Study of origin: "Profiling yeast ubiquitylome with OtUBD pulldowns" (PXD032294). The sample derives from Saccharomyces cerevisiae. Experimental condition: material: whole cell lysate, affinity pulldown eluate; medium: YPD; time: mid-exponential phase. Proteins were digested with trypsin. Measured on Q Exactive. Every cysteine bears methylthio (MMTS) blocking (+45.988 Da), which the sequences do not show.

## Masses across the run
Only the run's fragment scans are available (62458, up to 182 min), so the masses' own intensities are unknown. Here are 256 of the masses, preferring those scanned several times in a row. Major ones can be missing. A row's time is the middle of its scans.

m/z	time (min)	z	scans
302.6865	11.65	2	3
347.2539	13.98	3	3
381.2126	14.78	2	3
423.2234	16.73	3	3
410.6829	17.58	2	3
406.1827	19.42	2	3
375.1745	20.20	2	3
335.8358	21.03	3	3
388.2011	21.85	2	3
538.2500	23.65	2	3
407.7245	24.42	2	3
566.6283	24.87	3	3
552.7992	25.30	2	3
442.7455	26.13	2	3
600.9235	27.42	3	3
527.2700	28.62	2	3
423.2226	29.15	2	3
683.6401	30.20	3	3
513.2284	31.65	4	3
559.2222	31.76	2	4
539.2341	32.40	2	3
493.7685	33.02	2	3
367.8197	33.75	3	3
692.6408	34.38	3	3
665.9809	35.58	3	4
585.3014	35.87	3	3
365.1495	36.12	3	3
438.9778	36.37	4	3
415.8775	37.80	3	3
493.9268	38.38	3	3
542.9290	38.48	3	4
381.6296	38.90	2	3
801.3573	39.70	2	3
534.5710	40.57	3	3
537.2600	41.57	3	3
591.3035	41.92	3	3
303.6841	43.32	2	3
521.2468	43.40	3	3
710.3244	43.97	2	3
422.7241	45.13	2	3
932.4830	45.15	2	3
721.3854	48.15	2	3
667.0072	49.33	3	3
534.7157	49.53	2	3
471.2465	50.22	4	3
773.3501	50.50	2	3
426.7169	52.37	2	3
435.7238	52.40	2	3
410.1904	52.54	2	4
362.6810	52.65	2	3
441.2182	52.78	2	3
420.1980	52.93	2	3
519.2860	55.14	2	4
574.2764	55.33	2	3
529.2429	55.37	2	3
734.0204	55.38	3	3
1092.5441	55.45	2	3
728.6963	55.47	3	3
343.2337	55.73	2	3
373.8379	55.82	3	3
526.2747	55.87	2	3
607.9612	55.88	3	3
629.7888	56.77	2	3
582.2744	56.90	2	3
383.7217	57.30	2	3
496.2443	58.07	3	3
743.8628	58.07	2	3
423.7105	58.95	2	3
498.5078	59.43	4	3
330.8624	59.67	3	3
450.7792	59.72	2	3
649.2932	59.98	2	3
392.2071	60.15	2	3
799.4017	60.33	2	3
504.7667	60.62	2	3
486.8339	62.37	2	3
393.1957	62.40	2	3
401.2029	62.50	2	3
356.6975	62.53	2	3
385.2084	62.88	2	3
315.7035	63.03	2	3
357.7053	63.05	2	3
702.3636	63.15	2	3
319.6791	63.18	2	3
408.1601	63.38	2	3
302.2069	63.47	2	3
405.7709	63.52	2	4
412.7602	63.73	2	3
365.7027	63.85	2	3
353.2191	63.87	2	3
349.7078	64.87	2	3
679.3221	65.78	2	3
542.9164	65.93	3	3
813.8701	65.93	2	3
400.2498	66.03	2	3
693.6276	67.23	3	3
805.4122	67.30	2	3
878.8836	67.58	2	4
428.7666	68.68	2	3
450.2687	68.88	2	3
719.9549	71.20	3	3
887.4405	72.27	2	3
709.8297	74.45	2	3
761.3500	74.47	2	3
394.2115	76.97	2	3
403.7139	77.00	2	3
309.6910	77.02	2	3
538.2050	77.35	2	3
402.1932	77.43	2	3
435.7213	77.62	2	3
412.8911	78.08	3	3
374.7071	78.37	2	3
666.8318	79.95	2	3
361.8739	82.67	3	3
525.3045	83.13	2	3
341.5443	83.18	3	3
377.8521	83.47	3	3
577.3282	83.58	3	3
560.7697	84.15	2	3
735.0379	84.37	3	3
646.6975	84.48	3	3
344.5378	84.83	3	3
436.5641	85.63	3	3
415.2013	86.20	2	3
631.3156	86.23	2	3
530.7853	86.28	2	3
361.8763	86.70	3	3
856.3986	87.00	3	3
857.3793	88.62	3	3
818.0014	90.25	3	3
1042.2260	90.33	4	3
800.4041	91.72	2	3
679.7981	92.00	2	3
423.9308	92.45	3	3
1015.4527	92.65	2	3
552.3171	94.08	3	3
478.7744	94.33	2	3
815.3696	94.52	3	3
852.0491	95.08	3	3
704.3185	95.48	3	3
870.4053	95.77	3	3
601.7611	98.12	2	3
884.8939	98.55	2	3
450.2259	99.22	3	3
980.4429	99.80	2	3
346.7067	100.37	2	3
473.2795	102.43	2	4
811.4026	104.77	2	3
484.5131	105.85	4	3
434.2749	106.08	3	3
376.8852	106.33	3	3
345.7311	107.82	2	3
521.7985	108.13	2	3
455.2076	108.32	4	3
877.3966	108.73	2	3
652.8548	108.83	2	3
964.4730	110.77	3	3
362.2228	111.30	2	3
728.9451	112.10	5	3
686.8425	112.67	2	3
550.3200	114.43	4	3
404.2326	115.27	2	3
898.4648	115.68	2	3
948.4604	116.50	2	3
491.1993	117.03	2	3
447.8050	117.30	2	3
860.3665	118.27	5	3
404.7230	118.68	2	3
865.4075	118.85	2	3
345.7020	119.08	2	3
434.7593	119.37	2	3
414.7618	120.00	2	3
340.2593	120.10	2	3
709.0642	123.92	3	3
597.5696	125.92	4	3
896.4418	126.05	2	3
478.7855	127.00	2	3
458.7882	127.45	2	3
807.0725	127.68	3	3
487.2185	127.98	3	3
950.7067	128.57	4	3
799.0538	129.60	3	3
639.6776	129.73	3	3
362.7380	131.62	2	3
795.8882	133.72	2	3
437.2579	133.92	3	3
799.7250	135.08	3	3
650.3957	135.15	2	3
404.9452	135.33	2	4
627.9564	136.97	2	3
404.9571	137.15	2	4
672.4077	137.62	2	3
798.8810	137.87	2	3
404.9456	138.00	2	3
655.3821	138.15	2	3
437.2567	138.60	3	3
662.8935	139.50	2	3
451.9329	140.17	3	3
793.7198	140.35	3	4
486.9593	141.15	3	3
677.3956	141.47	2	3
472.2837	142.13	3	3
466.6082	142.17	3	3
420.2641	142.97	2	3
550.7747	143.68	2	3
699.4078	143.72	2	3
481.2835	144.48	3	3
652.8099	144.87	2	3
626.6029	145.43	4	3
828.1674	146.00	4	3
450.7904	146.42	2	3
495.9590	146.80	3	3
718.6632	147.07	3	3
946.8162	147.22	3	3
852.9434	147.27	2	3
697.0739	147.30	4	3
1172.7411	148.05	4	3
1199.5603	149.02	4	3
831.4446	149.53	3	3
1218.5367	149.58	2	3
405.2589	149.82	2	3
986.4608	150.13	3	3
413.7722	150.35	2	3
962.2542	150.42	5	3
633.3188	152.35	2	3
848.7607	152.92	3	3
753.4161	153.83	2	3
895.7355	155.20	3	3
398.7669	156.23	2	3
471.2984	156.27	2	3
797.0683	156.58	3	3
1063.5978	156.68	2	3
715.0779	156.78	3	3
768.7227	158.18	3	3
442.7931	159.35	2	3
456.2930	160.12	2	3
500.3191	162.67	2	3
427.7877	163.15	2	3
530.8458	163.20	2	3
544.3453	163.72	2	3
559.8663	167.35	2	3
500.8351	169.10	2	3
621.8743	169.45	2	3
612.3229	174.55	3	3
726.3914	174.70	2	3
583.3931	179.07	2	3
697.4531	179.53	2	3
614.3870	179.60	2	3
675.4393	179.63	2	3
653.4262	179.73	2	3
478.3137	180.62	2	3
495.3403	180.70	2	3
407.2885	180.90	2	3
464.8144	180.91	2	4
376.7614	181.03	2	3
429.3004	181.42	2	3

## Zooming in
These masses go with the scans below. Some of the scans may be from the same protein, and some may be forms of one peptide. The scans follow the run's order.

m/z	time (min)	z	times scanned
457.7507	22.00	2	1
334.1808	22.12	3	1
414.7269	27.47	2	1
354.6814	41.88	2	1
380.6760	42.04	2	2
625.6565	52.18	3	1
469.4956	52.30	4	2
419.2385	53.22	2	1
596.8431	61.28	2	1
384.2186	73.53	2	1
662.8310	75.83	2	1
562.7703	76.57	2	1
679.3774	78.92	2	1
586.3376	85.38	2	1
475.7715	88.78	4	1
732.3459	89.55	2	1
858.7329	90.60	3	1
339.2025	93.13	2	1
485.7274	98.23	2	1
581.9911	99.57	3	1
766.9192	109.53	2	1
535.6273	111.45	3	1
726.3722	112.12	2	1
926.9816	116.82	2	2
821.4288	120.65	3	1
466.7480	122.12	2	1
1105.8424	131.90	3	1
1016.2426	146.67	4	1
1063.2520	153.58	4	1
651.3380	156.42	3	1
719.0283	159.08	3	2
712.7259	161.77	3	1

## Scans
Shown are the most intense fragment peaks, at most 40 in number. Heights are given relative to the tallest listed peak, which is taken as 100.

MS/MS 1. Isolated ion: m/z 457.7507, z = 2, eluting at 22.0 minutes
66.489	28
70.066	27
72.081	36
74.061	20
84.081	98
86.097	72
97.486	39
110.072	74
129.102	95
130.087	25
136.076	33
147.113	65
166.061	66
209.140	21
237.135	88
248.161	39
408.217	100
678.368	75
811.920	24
Identified fragments:
- y1, 147.113
- y2, 248.161
- y6, 678.368
- y7 2+, 408.217
- b2, 237.135
- y1-H2O, 129.102
- y1-NH3, 130.087
- a2, 209.140
- imm. V, 72.081
- imm. T, 74.061
- imm. K-NH3, 84.081
- imm. L/I, 86.097
- imm. H, 110.072
Potential peptides:
1. VHESTITK (prob. 99%)
Protein: Putative guanine nucleotide-exchange factor SED4 (SED4, P25365)

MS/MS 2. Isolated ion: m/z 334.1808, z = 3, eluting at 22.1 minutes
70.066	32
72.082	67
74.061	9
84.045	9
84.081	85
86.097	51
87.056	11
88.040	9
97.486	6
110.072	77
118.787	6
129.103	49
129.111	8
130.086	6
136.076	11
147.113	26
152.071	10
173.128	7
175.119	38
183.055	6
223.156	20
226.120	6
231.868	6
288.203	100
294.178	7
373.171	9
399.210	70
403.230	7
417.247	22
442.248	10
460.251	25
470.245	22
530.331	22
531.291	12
Identified fragments:
- y1, 175.119
- y2, 288.203
- y3, 403.230
- y4, 460.251
- y5, 531.291
- b3, 399.210
- b4, 470.245
- a1, 129.111
- imm. Q-NH3, 84.045
- imm. L/I, 86.097
- imm. N, 87.056
- imm. D, 88.040
Potential peptides:
1. RQNAAGDIR (prob. 99%)
Protein: Protein OPY2 (OPY2, Q06810)

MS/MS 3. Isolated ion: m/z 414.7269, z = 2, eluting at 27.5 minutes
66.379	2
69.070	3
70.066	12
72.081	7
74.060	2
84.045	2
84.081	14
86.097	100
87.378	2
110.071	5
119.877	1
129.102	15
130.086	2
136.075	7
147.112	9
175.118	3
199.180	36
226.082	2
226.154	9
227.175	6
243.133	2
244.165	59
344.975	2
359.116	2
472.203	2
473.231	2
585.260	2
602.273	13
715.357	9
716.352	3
Identified fragments:
- y1, 147.112
- y2, 244.165
- y4, 473.231
- y5, 602.273
- y6, 715.357
- b2, 227.175
- y1-H2O, 129.102
- y1-NH3, 130.086
- y2-H2O, 226.154
- a2, 199.180
- int IE, 243.133
- int END, 359.116
- int IEND, 472.203
- imm. P, 70.066
- imm. E-H2O, 84.045
- imm. K-NH3, 84.081
- imm. L/I, 86.097
Potential peptides:
1. IIENDPK (prob. 99%)
Protein: Quinidine resistance protein 2 (QDR2, P40474)

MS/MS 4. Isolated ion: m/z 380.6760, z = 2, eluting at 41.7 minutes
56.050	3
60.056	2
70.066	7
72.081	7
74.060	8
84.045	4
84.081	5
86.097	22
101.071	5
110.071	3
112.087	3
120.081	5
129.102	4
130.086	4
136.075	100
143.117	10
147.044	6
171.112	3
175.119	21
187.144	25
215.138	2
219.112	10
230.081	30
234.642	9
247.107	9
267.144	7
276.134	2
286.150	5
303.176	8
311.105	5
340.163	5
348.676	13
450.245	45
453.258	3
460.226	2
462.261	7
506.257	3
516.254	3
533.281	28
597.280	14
Identified fragments: no ion series assigned
Potential peptides: unknown

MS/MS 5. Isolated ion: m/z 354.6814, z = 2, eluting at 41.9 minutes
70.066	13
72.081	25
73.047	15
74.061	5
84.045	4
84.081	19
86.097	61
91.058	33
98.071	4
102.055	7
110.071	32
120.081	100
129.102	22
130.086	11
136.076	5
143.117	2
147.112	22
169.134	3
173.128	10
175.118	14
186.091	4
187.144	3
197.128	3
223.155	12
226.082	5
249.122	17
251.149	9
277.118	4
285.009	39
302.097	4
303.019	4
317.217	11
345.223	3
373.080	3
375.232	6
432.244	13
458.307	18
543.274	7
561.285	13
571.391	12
Identified fragments: no ion series assigned
Potential peptides: no reliable match

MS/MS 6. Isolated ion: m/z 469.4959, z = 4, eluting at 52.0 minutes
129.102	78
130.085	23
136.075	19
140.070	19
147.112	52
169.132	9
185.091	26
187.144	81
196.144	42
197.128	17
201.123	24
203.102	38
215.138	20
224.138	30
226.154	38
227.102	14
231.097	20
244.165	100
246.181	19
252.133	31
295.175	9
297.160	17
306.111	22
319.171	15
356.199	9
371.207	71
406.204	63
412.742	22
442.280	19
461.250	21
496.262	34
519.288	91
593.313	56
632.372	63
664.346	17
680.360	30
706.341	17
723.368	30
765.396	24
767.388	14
Identified fragments:
- y4, 496.262
- y5, 593.313
- y5 2+, 297.160
- y6, 664.346
- y7, 765.396
- b2, 231.097
- a2, 203.102
Potential peptides:
1. TESVKPEPEITAPPHSR (prob. 90%)
Protein: Quinidine resistance protein 2 (QDR2, P40474)

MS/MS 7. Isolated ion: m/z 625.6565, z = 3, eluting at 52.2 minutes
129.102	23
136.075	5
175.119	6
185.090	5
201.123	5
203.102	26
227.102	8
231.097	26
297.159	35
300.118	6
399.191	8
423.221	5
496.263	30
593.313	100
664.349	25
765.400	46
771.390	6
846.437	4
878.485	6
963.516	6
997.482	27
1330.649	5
Same neutral mass as scan 6, at another charge and at about the same time. Recurring here: that scan's b2, y4, y5, y5 2+, y6 and y7.
Identified fragments:
- y1, 175.119
- y4, 496.263
- y5, 593.313
- y5 2+, 297.159
- y6, 664.349
- y7, 765.400
- y8, 878.485
- b2, 231.097
- b7, 771.390
- b9, 997.482
- b3-H2O, 300.118
- b4-H2O, 399.191
- a2, 203.102
- int PE, 227.102
Potential peptides:
1. TESVKPEPEITAPPHSR (prob. 99%)
Protein: Quinidine resistance protein 2 (QDR2, P40474)

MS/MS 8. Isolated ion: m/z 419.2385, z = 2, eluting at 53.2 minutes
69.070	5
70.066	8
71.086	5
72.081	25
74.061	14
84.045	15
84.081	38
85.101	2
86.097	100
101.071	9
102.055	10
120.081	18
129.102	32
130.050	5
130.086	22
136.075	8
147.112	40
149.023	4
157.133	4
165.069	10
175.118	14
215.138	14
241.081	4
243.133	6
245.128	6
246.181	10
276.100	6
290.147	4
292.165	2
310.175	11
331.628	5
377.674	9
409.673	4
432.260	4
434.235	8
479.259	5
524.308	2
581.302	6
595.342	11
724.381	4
Identified fragments:
- y1, 147.112
- y2, 310.175
- y4, 524.308
- y5, 595.342
- y6, 724.381
- b2, 243.133
- y1-H2O, 129.102
- y1-NH3, 130.086
- y2-H2O, 292.165
- a2, 215.138
- imm. T, 74.061
- imm. E-H2O, 84.045
- imm. K-NH3, 84.081
- imm. L/I, 86.097
- imm. E, 102.055
- imm. Y, 136.075
Potential peptides:
1. IEATIYK (prob. 99%)
Protein: Vacuolar-sorting protein BRO1 (BRO1, P48582)

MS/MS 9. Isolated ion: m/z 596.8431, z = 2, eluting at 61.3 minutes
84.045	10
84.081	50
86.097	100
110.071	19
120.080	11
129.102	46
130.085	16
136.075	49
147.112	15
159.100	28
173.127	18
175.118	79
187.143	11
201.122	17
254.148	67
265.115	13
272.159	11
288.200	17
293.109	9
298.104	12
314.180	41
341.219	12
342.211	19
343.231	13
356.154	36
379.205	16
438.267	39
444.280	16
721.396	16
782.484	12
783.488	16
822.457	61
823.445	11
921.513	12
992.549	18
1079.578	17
Identified fragments:
- y1, 147.112
- y7, 721.396
- y8, 822.457
- y9, 921.513
- y10, 992.549
- y11, 1079.578
- b2, 201.122
- b3, 272.159
- y1-H2O, 129.102
- y1-NH3, 130.085
- y3-H2O, 343.231
- y4-H2O, 444.280
- b3-H2O, 254.148
- a2, 173.127
- imm. K-NH3, 84.081
- imm. L/I, 86.097
Potential peptides:
1. ISAVTATSTTIK (prob. 99%)
Protein: Phosphatidylinositol 4-phosphate 5-kinase MSS4 (MSS4, P38994)

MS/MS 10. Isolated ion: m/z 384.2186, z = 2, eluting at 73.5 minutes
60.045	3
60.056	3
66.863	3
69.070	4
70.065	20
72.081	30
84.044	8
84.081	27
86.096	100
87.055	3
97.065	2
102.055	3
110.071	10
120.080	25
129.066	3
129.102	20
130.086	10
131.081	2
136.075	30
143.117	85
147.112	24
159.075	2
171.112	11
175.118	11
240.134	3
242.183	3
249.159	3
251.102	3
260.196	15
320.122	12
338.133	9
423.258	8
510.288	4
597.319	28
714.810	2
Identified fragments:
- y1, 147.112
- y2, 260.196
- y3, 423.258
- y4, 510.288
- y5, 597.319
- b2, 171.112
- y1-H2O, 129.102
- y1-NH3, 130.086
- y2-H2O, 242.183
- b3-H2O, 240.134
- a2, 143.117
- int SY, 251.102
- int SSY-H2O, 320.122
- int SSY, 338.133
- imm. S, 60.045
- imm. K-NH3, 84.081
- imm. L/I, 86.096
- imm. Y, 136.075
Potential peptides:
1. GLSSYLK (prob. 99%)
Protein: Vacuolar-sorting protein BRO1 (BRO1, P48582)

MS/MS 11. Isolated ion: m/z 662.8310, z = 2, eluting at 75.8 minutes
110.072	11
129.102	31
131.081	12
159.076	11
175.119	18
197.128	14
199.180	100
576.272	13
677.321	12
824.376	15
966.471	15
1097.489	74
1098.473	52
Identified fragments:
- y1, 175.119
- y5, 576.272
- y6, 677.321
- y10, 1097.489
- a2, 199.180
- int TG-CO, 131.081
- int TG, 159.076
Potential peptides:
1. LIGSEFTGTNER isolated at M+1 (prob. 90%)
Protein: Vacuolar amino acid transporter 5 (AVT5, P38176)

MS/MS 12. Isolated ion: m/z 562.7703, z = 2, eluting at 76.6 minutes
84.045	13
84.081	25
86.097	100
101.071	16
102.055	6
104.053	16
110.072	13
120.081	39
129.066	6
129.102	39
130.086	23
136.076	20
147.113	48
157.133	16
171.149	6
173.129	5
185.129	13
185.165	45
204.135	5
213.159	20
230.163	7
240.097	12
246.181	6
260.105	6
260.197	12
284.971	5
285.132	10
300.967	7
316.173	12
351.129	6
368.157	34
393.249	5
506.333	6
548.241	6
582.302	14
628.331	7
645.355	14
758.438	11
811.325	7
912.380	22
Identified fragments:
- y1, 147.113
- y7, 811.325
- y8, 912.380
- b2, 213.159
- y1-H2O, 129.102
- y1-NH3, 130.086
- a2, 185.165
- imm. E-H2O, 84.045
- imm. K-NH3, 84.081
- imm. L/I, 86.097
- imm. E, 102.055
Potential peptides:
1. LVTTGCIDEK (prob. 90%)
Protein: DNA repair and recombination protein RDH54 (RDH54, P38086)

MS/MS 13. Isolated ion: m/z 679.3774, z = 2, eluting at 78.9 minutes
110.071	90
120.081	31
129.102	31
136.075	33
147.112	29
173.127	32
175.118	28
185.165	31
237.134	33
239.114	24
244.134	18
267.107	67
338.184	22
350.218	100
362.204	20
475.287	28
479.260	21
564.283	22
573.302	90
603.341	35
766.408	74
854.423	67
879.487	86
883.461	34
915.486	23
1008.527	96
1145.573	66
Identified fragments:
- y1, 147.112
- y3, 362.204
- y4, 475.287
- y6, 603.341
- y7, 766.408
- y8, 879.487
- y9, 1008.527
- y10, 1145.573
- y10 2+, 573.302
- b3, 350.218
- b4, 479.260
- b8, 883.461
- y1-H2O, 129.102
- a2, 185.165
- int VH, 237.134
- int HE-CO, 239.114
- int HE, 267.107
- imm. H, 110.071
- imm. Y, 136.075
Potential peptides:
1. IVHELYGALNTK (prob. 99%)
Protein: Ubiquitin carboxyl-terminal hydrolase 8 (UBP8, P50102)

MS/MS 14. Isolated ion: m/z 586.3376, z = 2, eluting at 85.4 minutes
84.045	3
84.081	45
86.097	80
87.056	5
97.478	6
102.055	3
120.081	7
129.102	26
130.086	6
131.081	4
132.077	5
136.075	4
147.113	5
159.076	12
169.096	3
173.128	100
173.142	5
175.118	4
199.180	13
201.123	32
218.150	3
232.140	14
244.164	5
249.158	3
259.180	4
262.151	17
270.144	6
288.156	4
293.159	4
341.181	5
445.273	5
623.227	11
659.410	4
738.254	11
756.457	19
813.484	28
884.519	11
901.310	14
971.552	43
Identified fragments:
- y1, 147.113
- y2, 218.150
- y4, 445.273
- y6, 659.410
- y7, 756.457
- y8, 813.484
- y9, 884.519
- y10, 971.552
- b2, 201.123
- b3, 288.156
- y1-H2O, 129.102
- y1-NH3, 130.086
- b3-H2O, 270.144
- b4-H2O, 341.181
- a2, 173.128
- int SA-CO, 131.081
- int SA, 159.076
- imm. K-NH3, 84.081
- imm. L/I, 86.097
- imm. N, 87.056
Potential peptides:
1. SISAGPTLNLAK (prob. 99%)
Protein: DNA repair and recombination protein RDH54 (RDH54, P38086)

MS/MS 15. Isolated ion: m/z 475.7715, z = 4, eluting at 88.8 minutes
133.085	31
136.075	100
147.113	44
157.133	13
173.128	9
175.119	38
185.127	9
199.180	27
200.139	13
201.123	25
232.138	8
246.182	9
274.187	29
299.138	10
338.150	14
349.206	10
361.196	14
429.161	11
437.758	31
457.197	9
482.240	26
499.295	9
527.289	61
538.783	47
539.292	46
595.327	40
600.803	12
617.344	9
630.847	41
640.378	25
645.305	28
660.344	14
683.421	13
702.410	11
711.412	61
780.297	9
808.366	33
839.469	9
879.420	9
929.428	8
Identified fragments:
- y1, 175.119
- y7 2+, 437.758
- y9 2+, 538.783
- y10 2+, 595.327
- y11 2+, 630.847
- b4, 527.289
- b5, 640.378
- b6, 711.412
- a4, 499.295
- a6, 683.421
Potential peptides:
1. IRQELALSDEVTTIRR (prob. 90%)
Protein: Phosphoenolpyruvate carboxykinase (ATP) (PCK1, P10963)

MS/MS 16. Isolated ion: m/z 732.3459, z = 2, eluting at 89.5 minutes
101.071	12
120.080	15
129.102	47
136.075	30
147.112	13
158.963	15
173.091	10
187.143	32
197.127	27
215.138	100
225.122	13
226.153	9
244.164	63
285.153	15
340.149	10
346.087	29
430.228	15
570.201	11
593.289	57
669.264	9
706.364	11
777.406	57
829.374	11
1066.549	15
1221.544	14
Identified fragments:
- y1, 147.112
- y2, 244.164
- y4, 430.228
- y5, 593.289
- y6, 706.364
- y7, 777.406
- y11, 1221.544
- y1-H2O, 129.102
- y2-H2O, 226.153
- b2-H2O, 225.122
- b3-H2O, 340.149
- b5-H2O, 570.201
- b6-H2O, 669.264
- a2, 215.138
- int DDD, 346.087
- imm. Y, 136.075
Potential peptides:
1. EIDDDVAIYGEPK (prob. 99%)
Protein: Vacuolar-sorting protein BRO1 (BRO1, P48582)

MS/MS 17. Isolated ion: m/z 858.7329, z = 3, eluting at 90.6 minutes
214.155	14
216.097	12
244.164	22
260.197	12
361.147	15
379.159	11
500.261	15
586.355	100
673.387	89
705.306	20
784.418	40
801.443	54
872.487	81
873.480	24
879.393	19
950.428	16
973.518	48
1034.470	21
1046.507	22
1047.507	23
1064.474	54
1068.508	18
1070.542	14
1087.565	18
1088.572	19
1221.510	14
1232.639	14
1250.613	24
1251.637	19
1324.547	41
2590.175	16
Identified fragments:
- y2, 260.197
- y5, 586.355
- y6, 673.387
- y7, 801.443
- y8, 872.487
- y9, 973.518
- y10, 1087.565
- y11, 1250.613
- b8, 879.393
- b9, 950.428
- b10, 1064.474
- b12, 1324.547
- y7-NH3, 784.418
- y10-NH3, 1070.542
- y11-H2O, 1232.639
- int NT, 216.097
- int YNT-H2O, 361.147
- int YNT, 379.159
- y10 isotope, 1088.572
Potential peptides:
1. TPTPTYM(ox)AANMEYNTAQSPQTLK (prob. 98%)
Protein: Guanine nucleotide-binding protein subunit beta (STE4, P18851)

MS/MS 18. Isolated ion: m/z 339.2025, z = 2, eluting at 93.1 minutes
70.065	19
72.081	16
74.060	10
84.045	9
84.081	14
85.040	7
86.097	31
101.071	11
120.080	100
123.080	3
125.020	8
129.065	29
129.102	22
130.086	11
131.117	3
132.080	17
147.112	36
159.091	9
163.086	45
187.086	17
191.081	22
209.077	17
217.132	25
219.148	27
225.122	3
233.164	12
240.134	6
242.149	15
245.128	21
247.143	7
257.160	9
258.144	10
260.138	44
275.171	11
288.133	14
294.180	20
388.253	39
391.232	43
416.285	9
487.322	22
Identified fragments: no ion series assigned
Potential peptides: unknown

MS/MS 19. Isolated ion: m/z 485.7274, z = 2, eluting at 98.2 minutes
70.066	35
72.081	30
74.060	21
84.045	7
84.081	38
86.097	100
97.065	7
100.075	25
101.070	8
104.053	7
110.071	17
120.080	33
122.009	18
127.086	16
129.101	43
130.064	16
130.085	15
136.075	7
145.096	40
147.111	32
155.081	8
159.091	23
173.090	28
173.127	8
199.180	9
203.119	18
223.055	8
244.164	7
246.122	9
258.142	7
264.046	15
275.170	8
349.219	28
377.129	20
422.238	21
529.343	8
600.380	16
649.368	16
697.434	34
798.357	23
Identified fragments:
- y1, 147.111
- y2, 275.170
- y3, 422.238
- y5, 649.368
- y6, 798.357
- b2, 173.090
- y1-H2O, 129.101
- y1-NH3, 130.085
- y2-NH3, 258.142
- b2-H2O, 155.081
- a2, 145.096
- int CNL, 377.129
- imm. T, 74.060
- imm. Q-NH3, 84.045
- imm. K-NH3, 84.081
- imm. L/I, 86.097
- imm. Q, 101.070
- imm. F, 120.080
Potential peptides:
1. ATCNLFQK (prob. 99%)
Protein: Vacuolar-sorting protein BRO1 (BRO1, P48582)

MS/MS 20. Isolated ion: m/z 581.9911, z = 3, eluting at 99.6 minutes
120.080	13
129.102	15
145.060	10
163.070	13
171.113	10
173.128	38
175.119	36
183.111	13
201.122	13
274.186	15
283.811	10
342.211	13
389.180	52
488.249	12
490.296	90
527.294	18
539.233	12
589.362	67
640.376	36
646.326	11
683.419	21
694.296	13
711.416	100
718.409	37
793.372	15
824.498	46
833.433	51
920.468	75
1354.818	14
Against scan 15, the neutral mass is about 156.11 Da lighter. Shared peaks include scan 15's b4, b5, b6 and y1.
Identified fragments:
- y1, 175.119
- y4, 490.296
- y5, 589.362
- y6, 718.409
- y7, 833.433
- y8, 920.468
- b4, 527.294
- b5, 640.376
- b6, 711.416
- b7, 824.498
- a6, 683.419
- int LS-CO, 173.128
- int LS-H2O, 183.111
- int LS, 201.122
Potential peptides:
1. IRQELALSDEVTTIR (prob. 99%)
Protein: Phosphoenolpyruvate carboxykinase (ATP) (PCK1, P10963)

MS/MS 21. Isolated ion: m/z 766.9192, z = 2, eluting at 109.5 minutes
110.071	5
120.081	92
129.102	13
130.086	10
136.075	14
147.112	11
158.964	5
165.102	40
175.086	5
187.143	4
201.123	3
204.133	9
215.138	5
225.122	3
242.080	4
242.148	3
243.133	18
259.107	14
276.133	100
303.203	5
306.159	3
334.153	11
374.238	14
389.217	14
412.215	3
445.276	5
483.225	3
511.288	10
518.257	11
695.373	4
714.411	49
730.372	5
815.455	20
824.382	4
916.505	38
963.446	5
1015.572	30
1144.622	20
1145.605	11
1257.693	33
Identified fragments:
- y1, 147.112
- y2, 204.133
- y3, 303.203
- y4, 374.238
- y5, 445.276
- y8, 714.411
- y9, 815.455
- y10, 916.505
- y11, 1015.572
- y12, 1144.622
- y13, 1257.693
- b2, 276.133
- b3, 389.217
- b4, 518.257
- y1-H2O, 129.102
- y1-NH3, 130.086
- b2-NH3, 259.107
- int VT, 201.123
- int LE-CO, 215.138
- int LE-H2O, 225.122
- int QL, 242.148
- int LE, 243.133
- int PTAAA, 412.215
- int PTAAAV, 511.288
- imm. F, 120.081
Potential peptides:
1. FQLEVTTPTAAAVGK (prob. 99%)
Protein: Mitochondrial 2-oxodicarboxylate carrier 2 (ODC2, Q99297)

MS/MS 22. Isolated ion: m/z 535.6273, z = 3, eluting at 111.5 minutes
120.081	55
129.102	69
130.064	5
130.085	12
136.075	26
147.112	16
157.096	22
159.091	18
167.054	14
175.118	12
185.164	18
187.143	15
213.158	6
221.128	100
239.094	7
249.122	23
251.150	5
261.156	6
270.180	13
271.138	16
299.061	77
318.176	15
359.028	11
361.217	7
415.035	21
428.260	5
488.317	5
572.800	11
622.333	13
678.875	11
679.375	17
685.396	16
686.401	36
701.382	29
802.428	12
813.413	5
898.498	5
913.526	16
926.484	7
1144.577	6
Identified fragments:
- y1, 147.112
- y2, 261.156
- y3, 318.176
- y10 2+, 572.800
- y11 2+, 622.333
- y12 2+, 678.875
- b2, 249.122
- y1-H2O, 129.102
- y1-NH3, 130.085
- a2, 221.128
- imm. F, 120.081
- y12 2+ isotope, 679.375
Potential peptides:
1. TFLVDDDRVLIGNK (prob. 90%)
Protein: Phosphatidylinositol 4-phosphate 5-kinase MSS4 (MSS4, P38994)

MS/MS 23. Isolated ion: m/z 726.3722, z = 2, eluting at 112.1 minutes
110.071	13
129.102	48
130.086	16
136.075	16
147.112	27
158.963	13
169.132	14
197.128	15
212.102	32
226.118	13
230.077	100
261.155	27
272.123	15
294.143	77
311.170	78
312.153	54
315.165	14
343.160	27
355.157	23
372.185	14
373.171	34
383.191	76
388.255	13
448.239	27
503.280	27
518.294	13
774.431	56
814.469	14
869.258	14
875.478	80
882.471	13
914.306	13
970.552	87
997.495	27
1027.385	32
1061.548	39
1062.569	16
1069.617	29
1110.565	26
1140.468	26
Identified fragments:
- y1, 147.112
- y3, 388.255
- y4, 503.280
- y7, 774.431
- y8, 875.478
- y9, 1061.548
- y1-H2O, 129.102
- y1-NH3, 130.086
- b3-H2O, 272.123
- b4-H2O, 373.171
Potential peptides:
1. STTTWTSALDLQK (prob. 99%)
Protein: DNA repair and recombination protein RDH54 (RDH54, P38086)

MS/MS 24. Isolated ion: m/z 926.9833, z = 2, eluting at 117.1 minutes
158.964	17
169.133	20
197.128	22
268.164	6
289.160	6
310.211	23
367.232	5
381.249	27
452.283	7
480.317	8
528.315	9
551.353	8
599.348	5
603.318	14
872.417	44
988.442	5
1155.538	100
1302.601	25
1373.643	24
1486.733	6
Identified fragments:
- y3, 289.160
- y6, 603.318
- y9, 872.417
- y12, 1155.538
- y13, 1302.601
- y14, 1373.643
- y15, 1486.733
- b3, 268.164
- b4, 367.232
- b5, 480.317
- b6, 551.353
- int PV-CO, 169.133
- int PV, 197.128
- int PVL, 310.211
- int APVL, 381.249
- int PVLAF, 528.315
Potential peptides:
1. VAPVLAFPADGPN(deam)NTVGGR (prob. 85%)
Protein: Uncharacterized protein YHR097C (YHR097C, P38809)

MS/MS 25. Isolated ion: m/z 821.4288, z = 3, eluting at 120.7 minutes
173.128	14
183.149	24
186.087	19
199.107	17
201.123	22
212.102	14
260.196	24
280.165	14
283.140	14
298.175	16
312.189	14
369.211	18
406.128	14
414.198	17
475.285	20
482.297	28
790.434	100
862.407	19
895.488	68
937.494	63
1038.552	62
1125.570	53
Identified fragments:
- y2, 260.196
- y4, 475.285
- y7, 790.434
- y8, 937.494
- y9, 1038.552
- y10, 1125.570
- b3, 312.189
- b5, 482.297
- b9, 895.488
- a2, 183.149
- int TV-CO, 173.128
- int GQ, 186.087
- int PT, 199.107
- int TV, 201.123
- int PTV-H2O, 280.165
- int PTV, 298.175
- int PTVA, 369.211
- int PTTN, 414.198
Potential peptides:
1. IPTVAPTTNVGTGQSTFSIDNTIK (prob. 90%)
Protein: Origin recognition complex subunit 4 (ORC4, P54791)

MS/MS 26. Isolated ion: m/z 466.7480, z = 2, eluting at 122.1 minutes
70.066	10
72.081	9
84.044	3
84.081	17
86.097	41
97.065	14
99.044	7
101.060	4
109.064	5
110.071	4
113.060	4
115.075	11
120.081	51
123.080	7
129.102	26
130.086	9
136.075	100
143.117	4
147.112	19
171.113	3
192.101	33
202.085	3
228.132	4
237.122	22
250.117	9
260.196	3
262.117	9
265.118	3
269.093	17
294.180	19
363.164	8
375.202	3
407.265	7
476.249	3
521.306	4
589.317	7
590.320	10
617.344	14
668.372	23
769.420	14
Identified fragments:
- y1, 147.112
- y2, 294.180
- y3, 407.265
- y4, 521.306
- y5, 668.372
- y6, 769.420
- b2, 265.118
- y1-H2O, 129.102
- y1-NH3, 130.086
- a2, 237.122
- int NI, 228.132
- int FN, 262.117
- int TFN, 363.164
- int FNI, 375.202
- int TFNI, 476.249
- imm. K-NH3, 84.081
- imm. L/I, 86.097
- imm. F, 120.081
- imm. Y, 136.075
Potential peptides:
1. YTFNIFK (prob. 99%)
Protein: Quinidine resistance protein 2 (QDR2, P40474)

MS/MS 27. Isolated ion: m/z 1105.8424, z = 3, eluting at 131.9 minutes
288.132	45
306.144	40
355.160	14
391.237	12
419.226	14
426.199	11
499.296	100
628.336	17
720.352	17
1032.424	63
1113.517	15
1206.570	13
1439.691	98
Identified fragments:
- y4, 499.296
- y5, 628.336
- y9, 1113.517
- y12, 1439.691
- y12 2+, 720.352
- b3, 306.144
- b4, 419.226
- b11, 1206.570
- b3-H2O, 288.132
- int PQE, 355.160
- int PQEA, 426.199
Potential peptides:
1. ASFIPLDNFNSEDPQEAPTQQNNEEPNLR isolated at M+1 (prob. 65%)
2. ASFIPLDNFN(deam)SEDPQEAPTQQNNEEPNLR (prob. 10%)
3. ASFIPLDN(deam)FNSEDPQEAPTQQNNEEPNLR (prob. 10%)
4. ASFIPLDNFNSEDPQ(deam)EAPTQQNNEEPNLR (prob. 5%)
Protein: Vacuolar amino acid transporter 5 (AVT5, P38176)

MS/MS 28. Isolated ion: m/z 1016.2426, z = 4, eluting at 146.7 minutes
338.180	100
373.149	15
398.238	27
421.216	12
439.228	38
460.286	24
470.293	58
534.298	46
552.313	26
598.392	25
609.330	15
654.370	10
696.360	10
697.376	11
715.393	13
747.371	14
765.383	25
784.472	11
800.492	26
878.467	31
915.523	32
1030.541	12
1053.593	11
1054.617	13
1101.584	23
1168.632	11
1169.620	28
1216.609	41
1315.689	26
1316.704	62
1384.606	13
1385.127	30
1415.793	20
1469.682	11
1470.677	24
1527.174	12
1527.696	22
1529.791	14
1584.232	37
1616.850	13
Identified fragments:
- y4, 460.286
- y7, 800.492
- y8, 915.523
- y9, 1030.541
- y10, 1101.584
- y11, 1216.609
- y20 3+, 765.383
- y24 2+, 1384.606
- y26 2+, 1469.682
- y27 2+, 1527.174
- b3, 338.180
- b4, 439.228
- b5, 552.313
- b6, 609.330
- b7, 696.360
- b4-H2O, 421.216
- b5-H2O, 534.298
- b9-H2O, 878.467
Potential peptides:
1. SHITLGSSILDGLDDEDDEHNQVLNKDADDNLITAIR (prob. 90%)
Protein: Protein OPY2 (OPY2, Q06810)

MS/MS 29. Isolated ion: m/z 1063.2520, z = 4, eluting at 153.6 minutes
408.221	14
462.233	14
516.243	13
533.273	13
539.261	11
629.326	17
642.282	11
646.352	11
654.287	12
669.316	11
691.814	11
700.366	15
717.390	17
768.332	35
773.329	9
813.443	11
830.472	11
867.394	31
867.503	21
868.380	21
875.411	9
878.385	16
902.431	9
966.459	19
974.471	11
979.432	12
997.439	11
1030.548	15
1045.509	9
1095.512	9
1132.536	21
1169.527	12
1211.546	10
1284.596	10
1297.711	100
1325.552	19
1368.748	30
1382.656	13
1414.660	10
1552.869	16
Identified fragments: no ion series assigned
Potential peptides: unknown

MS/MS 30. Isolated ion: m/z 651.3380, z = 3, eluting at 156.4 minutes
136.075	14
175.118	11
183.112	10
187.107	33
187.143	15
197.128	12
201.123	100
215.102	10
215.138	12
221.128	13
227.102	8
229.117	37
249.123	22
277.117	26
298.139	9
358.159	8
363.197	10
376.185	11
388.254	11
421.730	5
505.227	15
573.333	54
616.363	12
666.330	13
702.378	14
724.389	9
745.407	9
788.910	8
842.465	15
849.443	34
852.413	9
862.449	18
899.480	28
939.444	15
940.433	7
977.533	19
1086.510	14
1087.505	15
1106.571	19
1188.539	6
Identified fragments:
- y1, 175.118
- y3, 363.197
- y5, 573.333
- y6, 702.378
- y7, 849.443
- y8, 977.533
- y9, 1106.571
- y12 2+, 724.389
- y13 2+, 788.910
- y14 2+, 862.449
- b2, 229.117
- b3, 376.185
- b4, 505.227
- a2, 201.123
- int EP, 227.102
- int FE-CO, 249.123
- int FE, 277.117
- int EVE, 358.159
Potential peptides:
1. DLFEVELEKFEPLSTR (prob. 99%)
Protein: Vacuolar-sorting protein BRO1 (BRO1, P48582)

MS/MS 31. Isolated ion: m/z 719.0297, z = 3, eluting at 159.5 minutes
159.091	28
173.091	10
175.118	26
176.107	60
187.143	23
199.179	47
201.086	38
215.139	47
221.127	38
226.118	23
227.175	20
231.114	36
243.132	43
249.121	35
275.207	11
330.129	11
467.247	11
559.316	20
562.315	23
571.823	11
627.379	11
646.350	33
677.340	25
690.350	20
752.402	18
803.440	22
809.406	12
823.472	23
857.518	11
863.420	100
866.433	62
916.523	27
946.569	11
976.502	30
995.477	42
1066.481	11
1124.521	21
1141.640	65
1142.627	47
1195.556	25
Identified fragments:
- y6, 562.315
- y7, 677.340
- y8, 863.420
- y9, 976.502
- b2, 227.175
- b10, 1066.481
- a2, 199.179
- imm. W, 159.091
Potential peptides:
1. ILSASQDGFM(ox)LIWDSASGLK (prob. 90%)
Protein: Guanine nucleotide-binding protein subunit beta (STE4, P18851)

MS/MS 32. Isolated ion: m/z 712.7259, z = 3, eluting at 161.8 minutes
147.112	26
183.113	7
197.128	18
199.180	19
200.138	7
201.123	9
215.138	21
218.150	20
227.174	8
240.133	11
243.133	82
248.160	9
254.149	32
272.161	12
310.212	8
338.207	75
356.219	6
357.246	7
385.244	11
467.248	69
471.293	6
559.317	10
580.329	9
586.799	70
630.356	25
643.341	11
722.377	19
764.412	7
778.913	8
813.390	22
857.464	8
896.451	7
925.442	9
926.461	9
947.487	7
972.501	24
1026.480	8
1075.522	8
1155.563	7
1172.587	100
Identified fragments:
- y1, 147.112
- y2, 248.160
- y9, 1075.522
- y10, 1172.587
- y10 2+, 586.799
- y11 2+, 643.341
- y13 2+, 722.377
- y14 2+, 778.913
- b3, 338.207
- b4, 467.248
- b5, 580.329
- y10-NH3, 1155.563
- a2, 197.128
- a3, 310.212
- int LS-H2O, 183.113
- int IL-CO, 199.180
- int LS, 201.123
- int LE-CO, 215.138
- int IL, 227.174
- int LE, 243.133
- int LSA-H2O, 254.149
- int LSA, 272.161
- int ILE, 356.219
- int ILSA, 385.244
Potential peptides:
1. (pyro)-QILEILSALPNDQKENVTK (prob. 99%)
Protein: Vacuolar-sorting protein BRO1 (BRO1, P48582)

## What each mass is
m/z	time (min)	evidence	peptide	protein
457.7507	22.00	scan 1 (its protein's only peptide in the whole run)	VHESTITK	SED4 (rests on one peptide)
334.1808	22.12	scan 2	RQNAAGDIR	OPY2
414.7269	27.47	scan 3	IIENDPK	QDR2
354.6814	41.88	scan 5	unlabelled	-
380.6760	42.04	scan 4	unlabelled	-
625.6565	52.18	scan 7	TESVKPEPEITAPPHSR	QDR2
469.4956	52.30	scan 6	TESVKPEPEITAPPHSR	QDR2
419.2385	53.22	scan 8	IEATIYK	BRO1
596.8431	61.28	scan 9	ISAVTATSTTIK	MSS4
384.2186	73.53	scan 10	GLSSYLK	BRO1
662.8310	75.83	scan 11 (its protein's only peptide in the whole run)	LIGSEFTGTNER isolated at M+1	AVT5 (rests on one peptide)
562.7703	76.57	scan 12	LVTTGCIDEK	RDH54
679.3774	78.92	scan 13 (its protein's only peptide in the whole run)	IVHELYGALNTK	UBP8 (rests on one peptide)
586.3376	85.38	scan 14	SISAGPTLNLAK	RDH54
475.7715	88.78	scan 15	IRQELALSDEVTTIRR	PCK1
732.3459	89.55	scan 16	EIDDDVAIYGEPK	BRO1
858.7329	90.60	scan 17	TPTPTYM(ox)AANMEYNTAQSPQTLK	STE4
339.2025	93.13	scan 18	unlabelled	-
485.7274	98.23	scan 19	ATCNLFQK	BRO1
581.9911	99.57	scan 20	IRQELALSDEVTTIR	PCK1
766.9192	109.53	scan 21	FQLEVTTPTAAAVGK	ODC2
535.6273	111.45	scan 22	TFLVDDDRVLIGNK	MSS4
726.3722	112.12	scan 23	STTTWTSALDLQK	RDH54
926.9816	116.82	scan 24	VAPVLAFPADGPN(deam)NTVGGR	YHR097C
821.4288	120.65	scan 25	IPTVAPTTNVGTGQSTFSIDNTIK	ORC4
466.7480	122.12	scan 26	YTFNIFK	QDR2
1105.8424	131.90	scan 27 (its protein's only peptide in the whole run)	ASFIPLDNFNSEDPQEAPTQQNNEEPNLR isolated at M+1 (uncertain)	AVT5 (rests on one peptide)
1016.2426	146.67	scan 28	SHITLGSSILDGLDDEDDEHNQVLNKDADDNLITAIR	OPY2
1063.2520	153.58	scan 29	unlabelled	-
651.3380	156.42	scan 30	DLFEVELEKFEPLSTR	BRO1
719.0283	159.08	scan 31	ILSASQDGFM(ox)LIWDSASGLK	STE4
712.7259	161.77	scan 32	(pyro)-QILEILSALPNDQKENVTK	BRO1

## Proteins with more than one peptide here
- Scans 2 and 28: 2 peptides of Protein OPY2 (OPY2, Q06810). These scans cover residues 227-272 of its 360 residues.
- Scans 3, 6, 7 and 26: 3 peptides of Quinidine resistance protein 2 (QDR2, P40474). These scans cover residues 38-54 and 395-408 of its 542 residues.
- Scans 8, 10, 16, 19, 30 and 32: 6 peptides of Vacuolar-sorting protein BRO1 (BRO1, P48582). These scans cover residues 21-27, 212-219, 226-238, 468-486 and 603-625 of its 844 residues.
- Scans 9 and 22: 2 peptides of Phosphatidylinositol 4-phosphate 5-kinase MSS4 (MSS4, P38994). These scans cover residues 206-217 and 365-378 of its 779 residues.
- Scans 11 and 27: 2 peptides of Vacuolar amino acid transporter 5 (AVT5, P38176). These scans cover residues 327-355 and 410-421 of its 459 residues.
- Scans 12, 14 and 23: 3 peptides of DNA repair and recombination protein RDH54 (RDH54, P38086). These scans cover residues 83-94, 788-797 and 880-892 of its 958 residues.
- Scans 15 and 20: 2 peptides of Phosphoenolpyruvate carboxykinase (ATP) (PCK1, P10963). These scans cover residues 20-35 of its 549 residues.
- Scans 17 and 31: 2 peptides of Guanine nucleotide-binding protein subunit beta (STE4, P18851). These scans cover residues 107-126 and 318-340 of its 423 residues.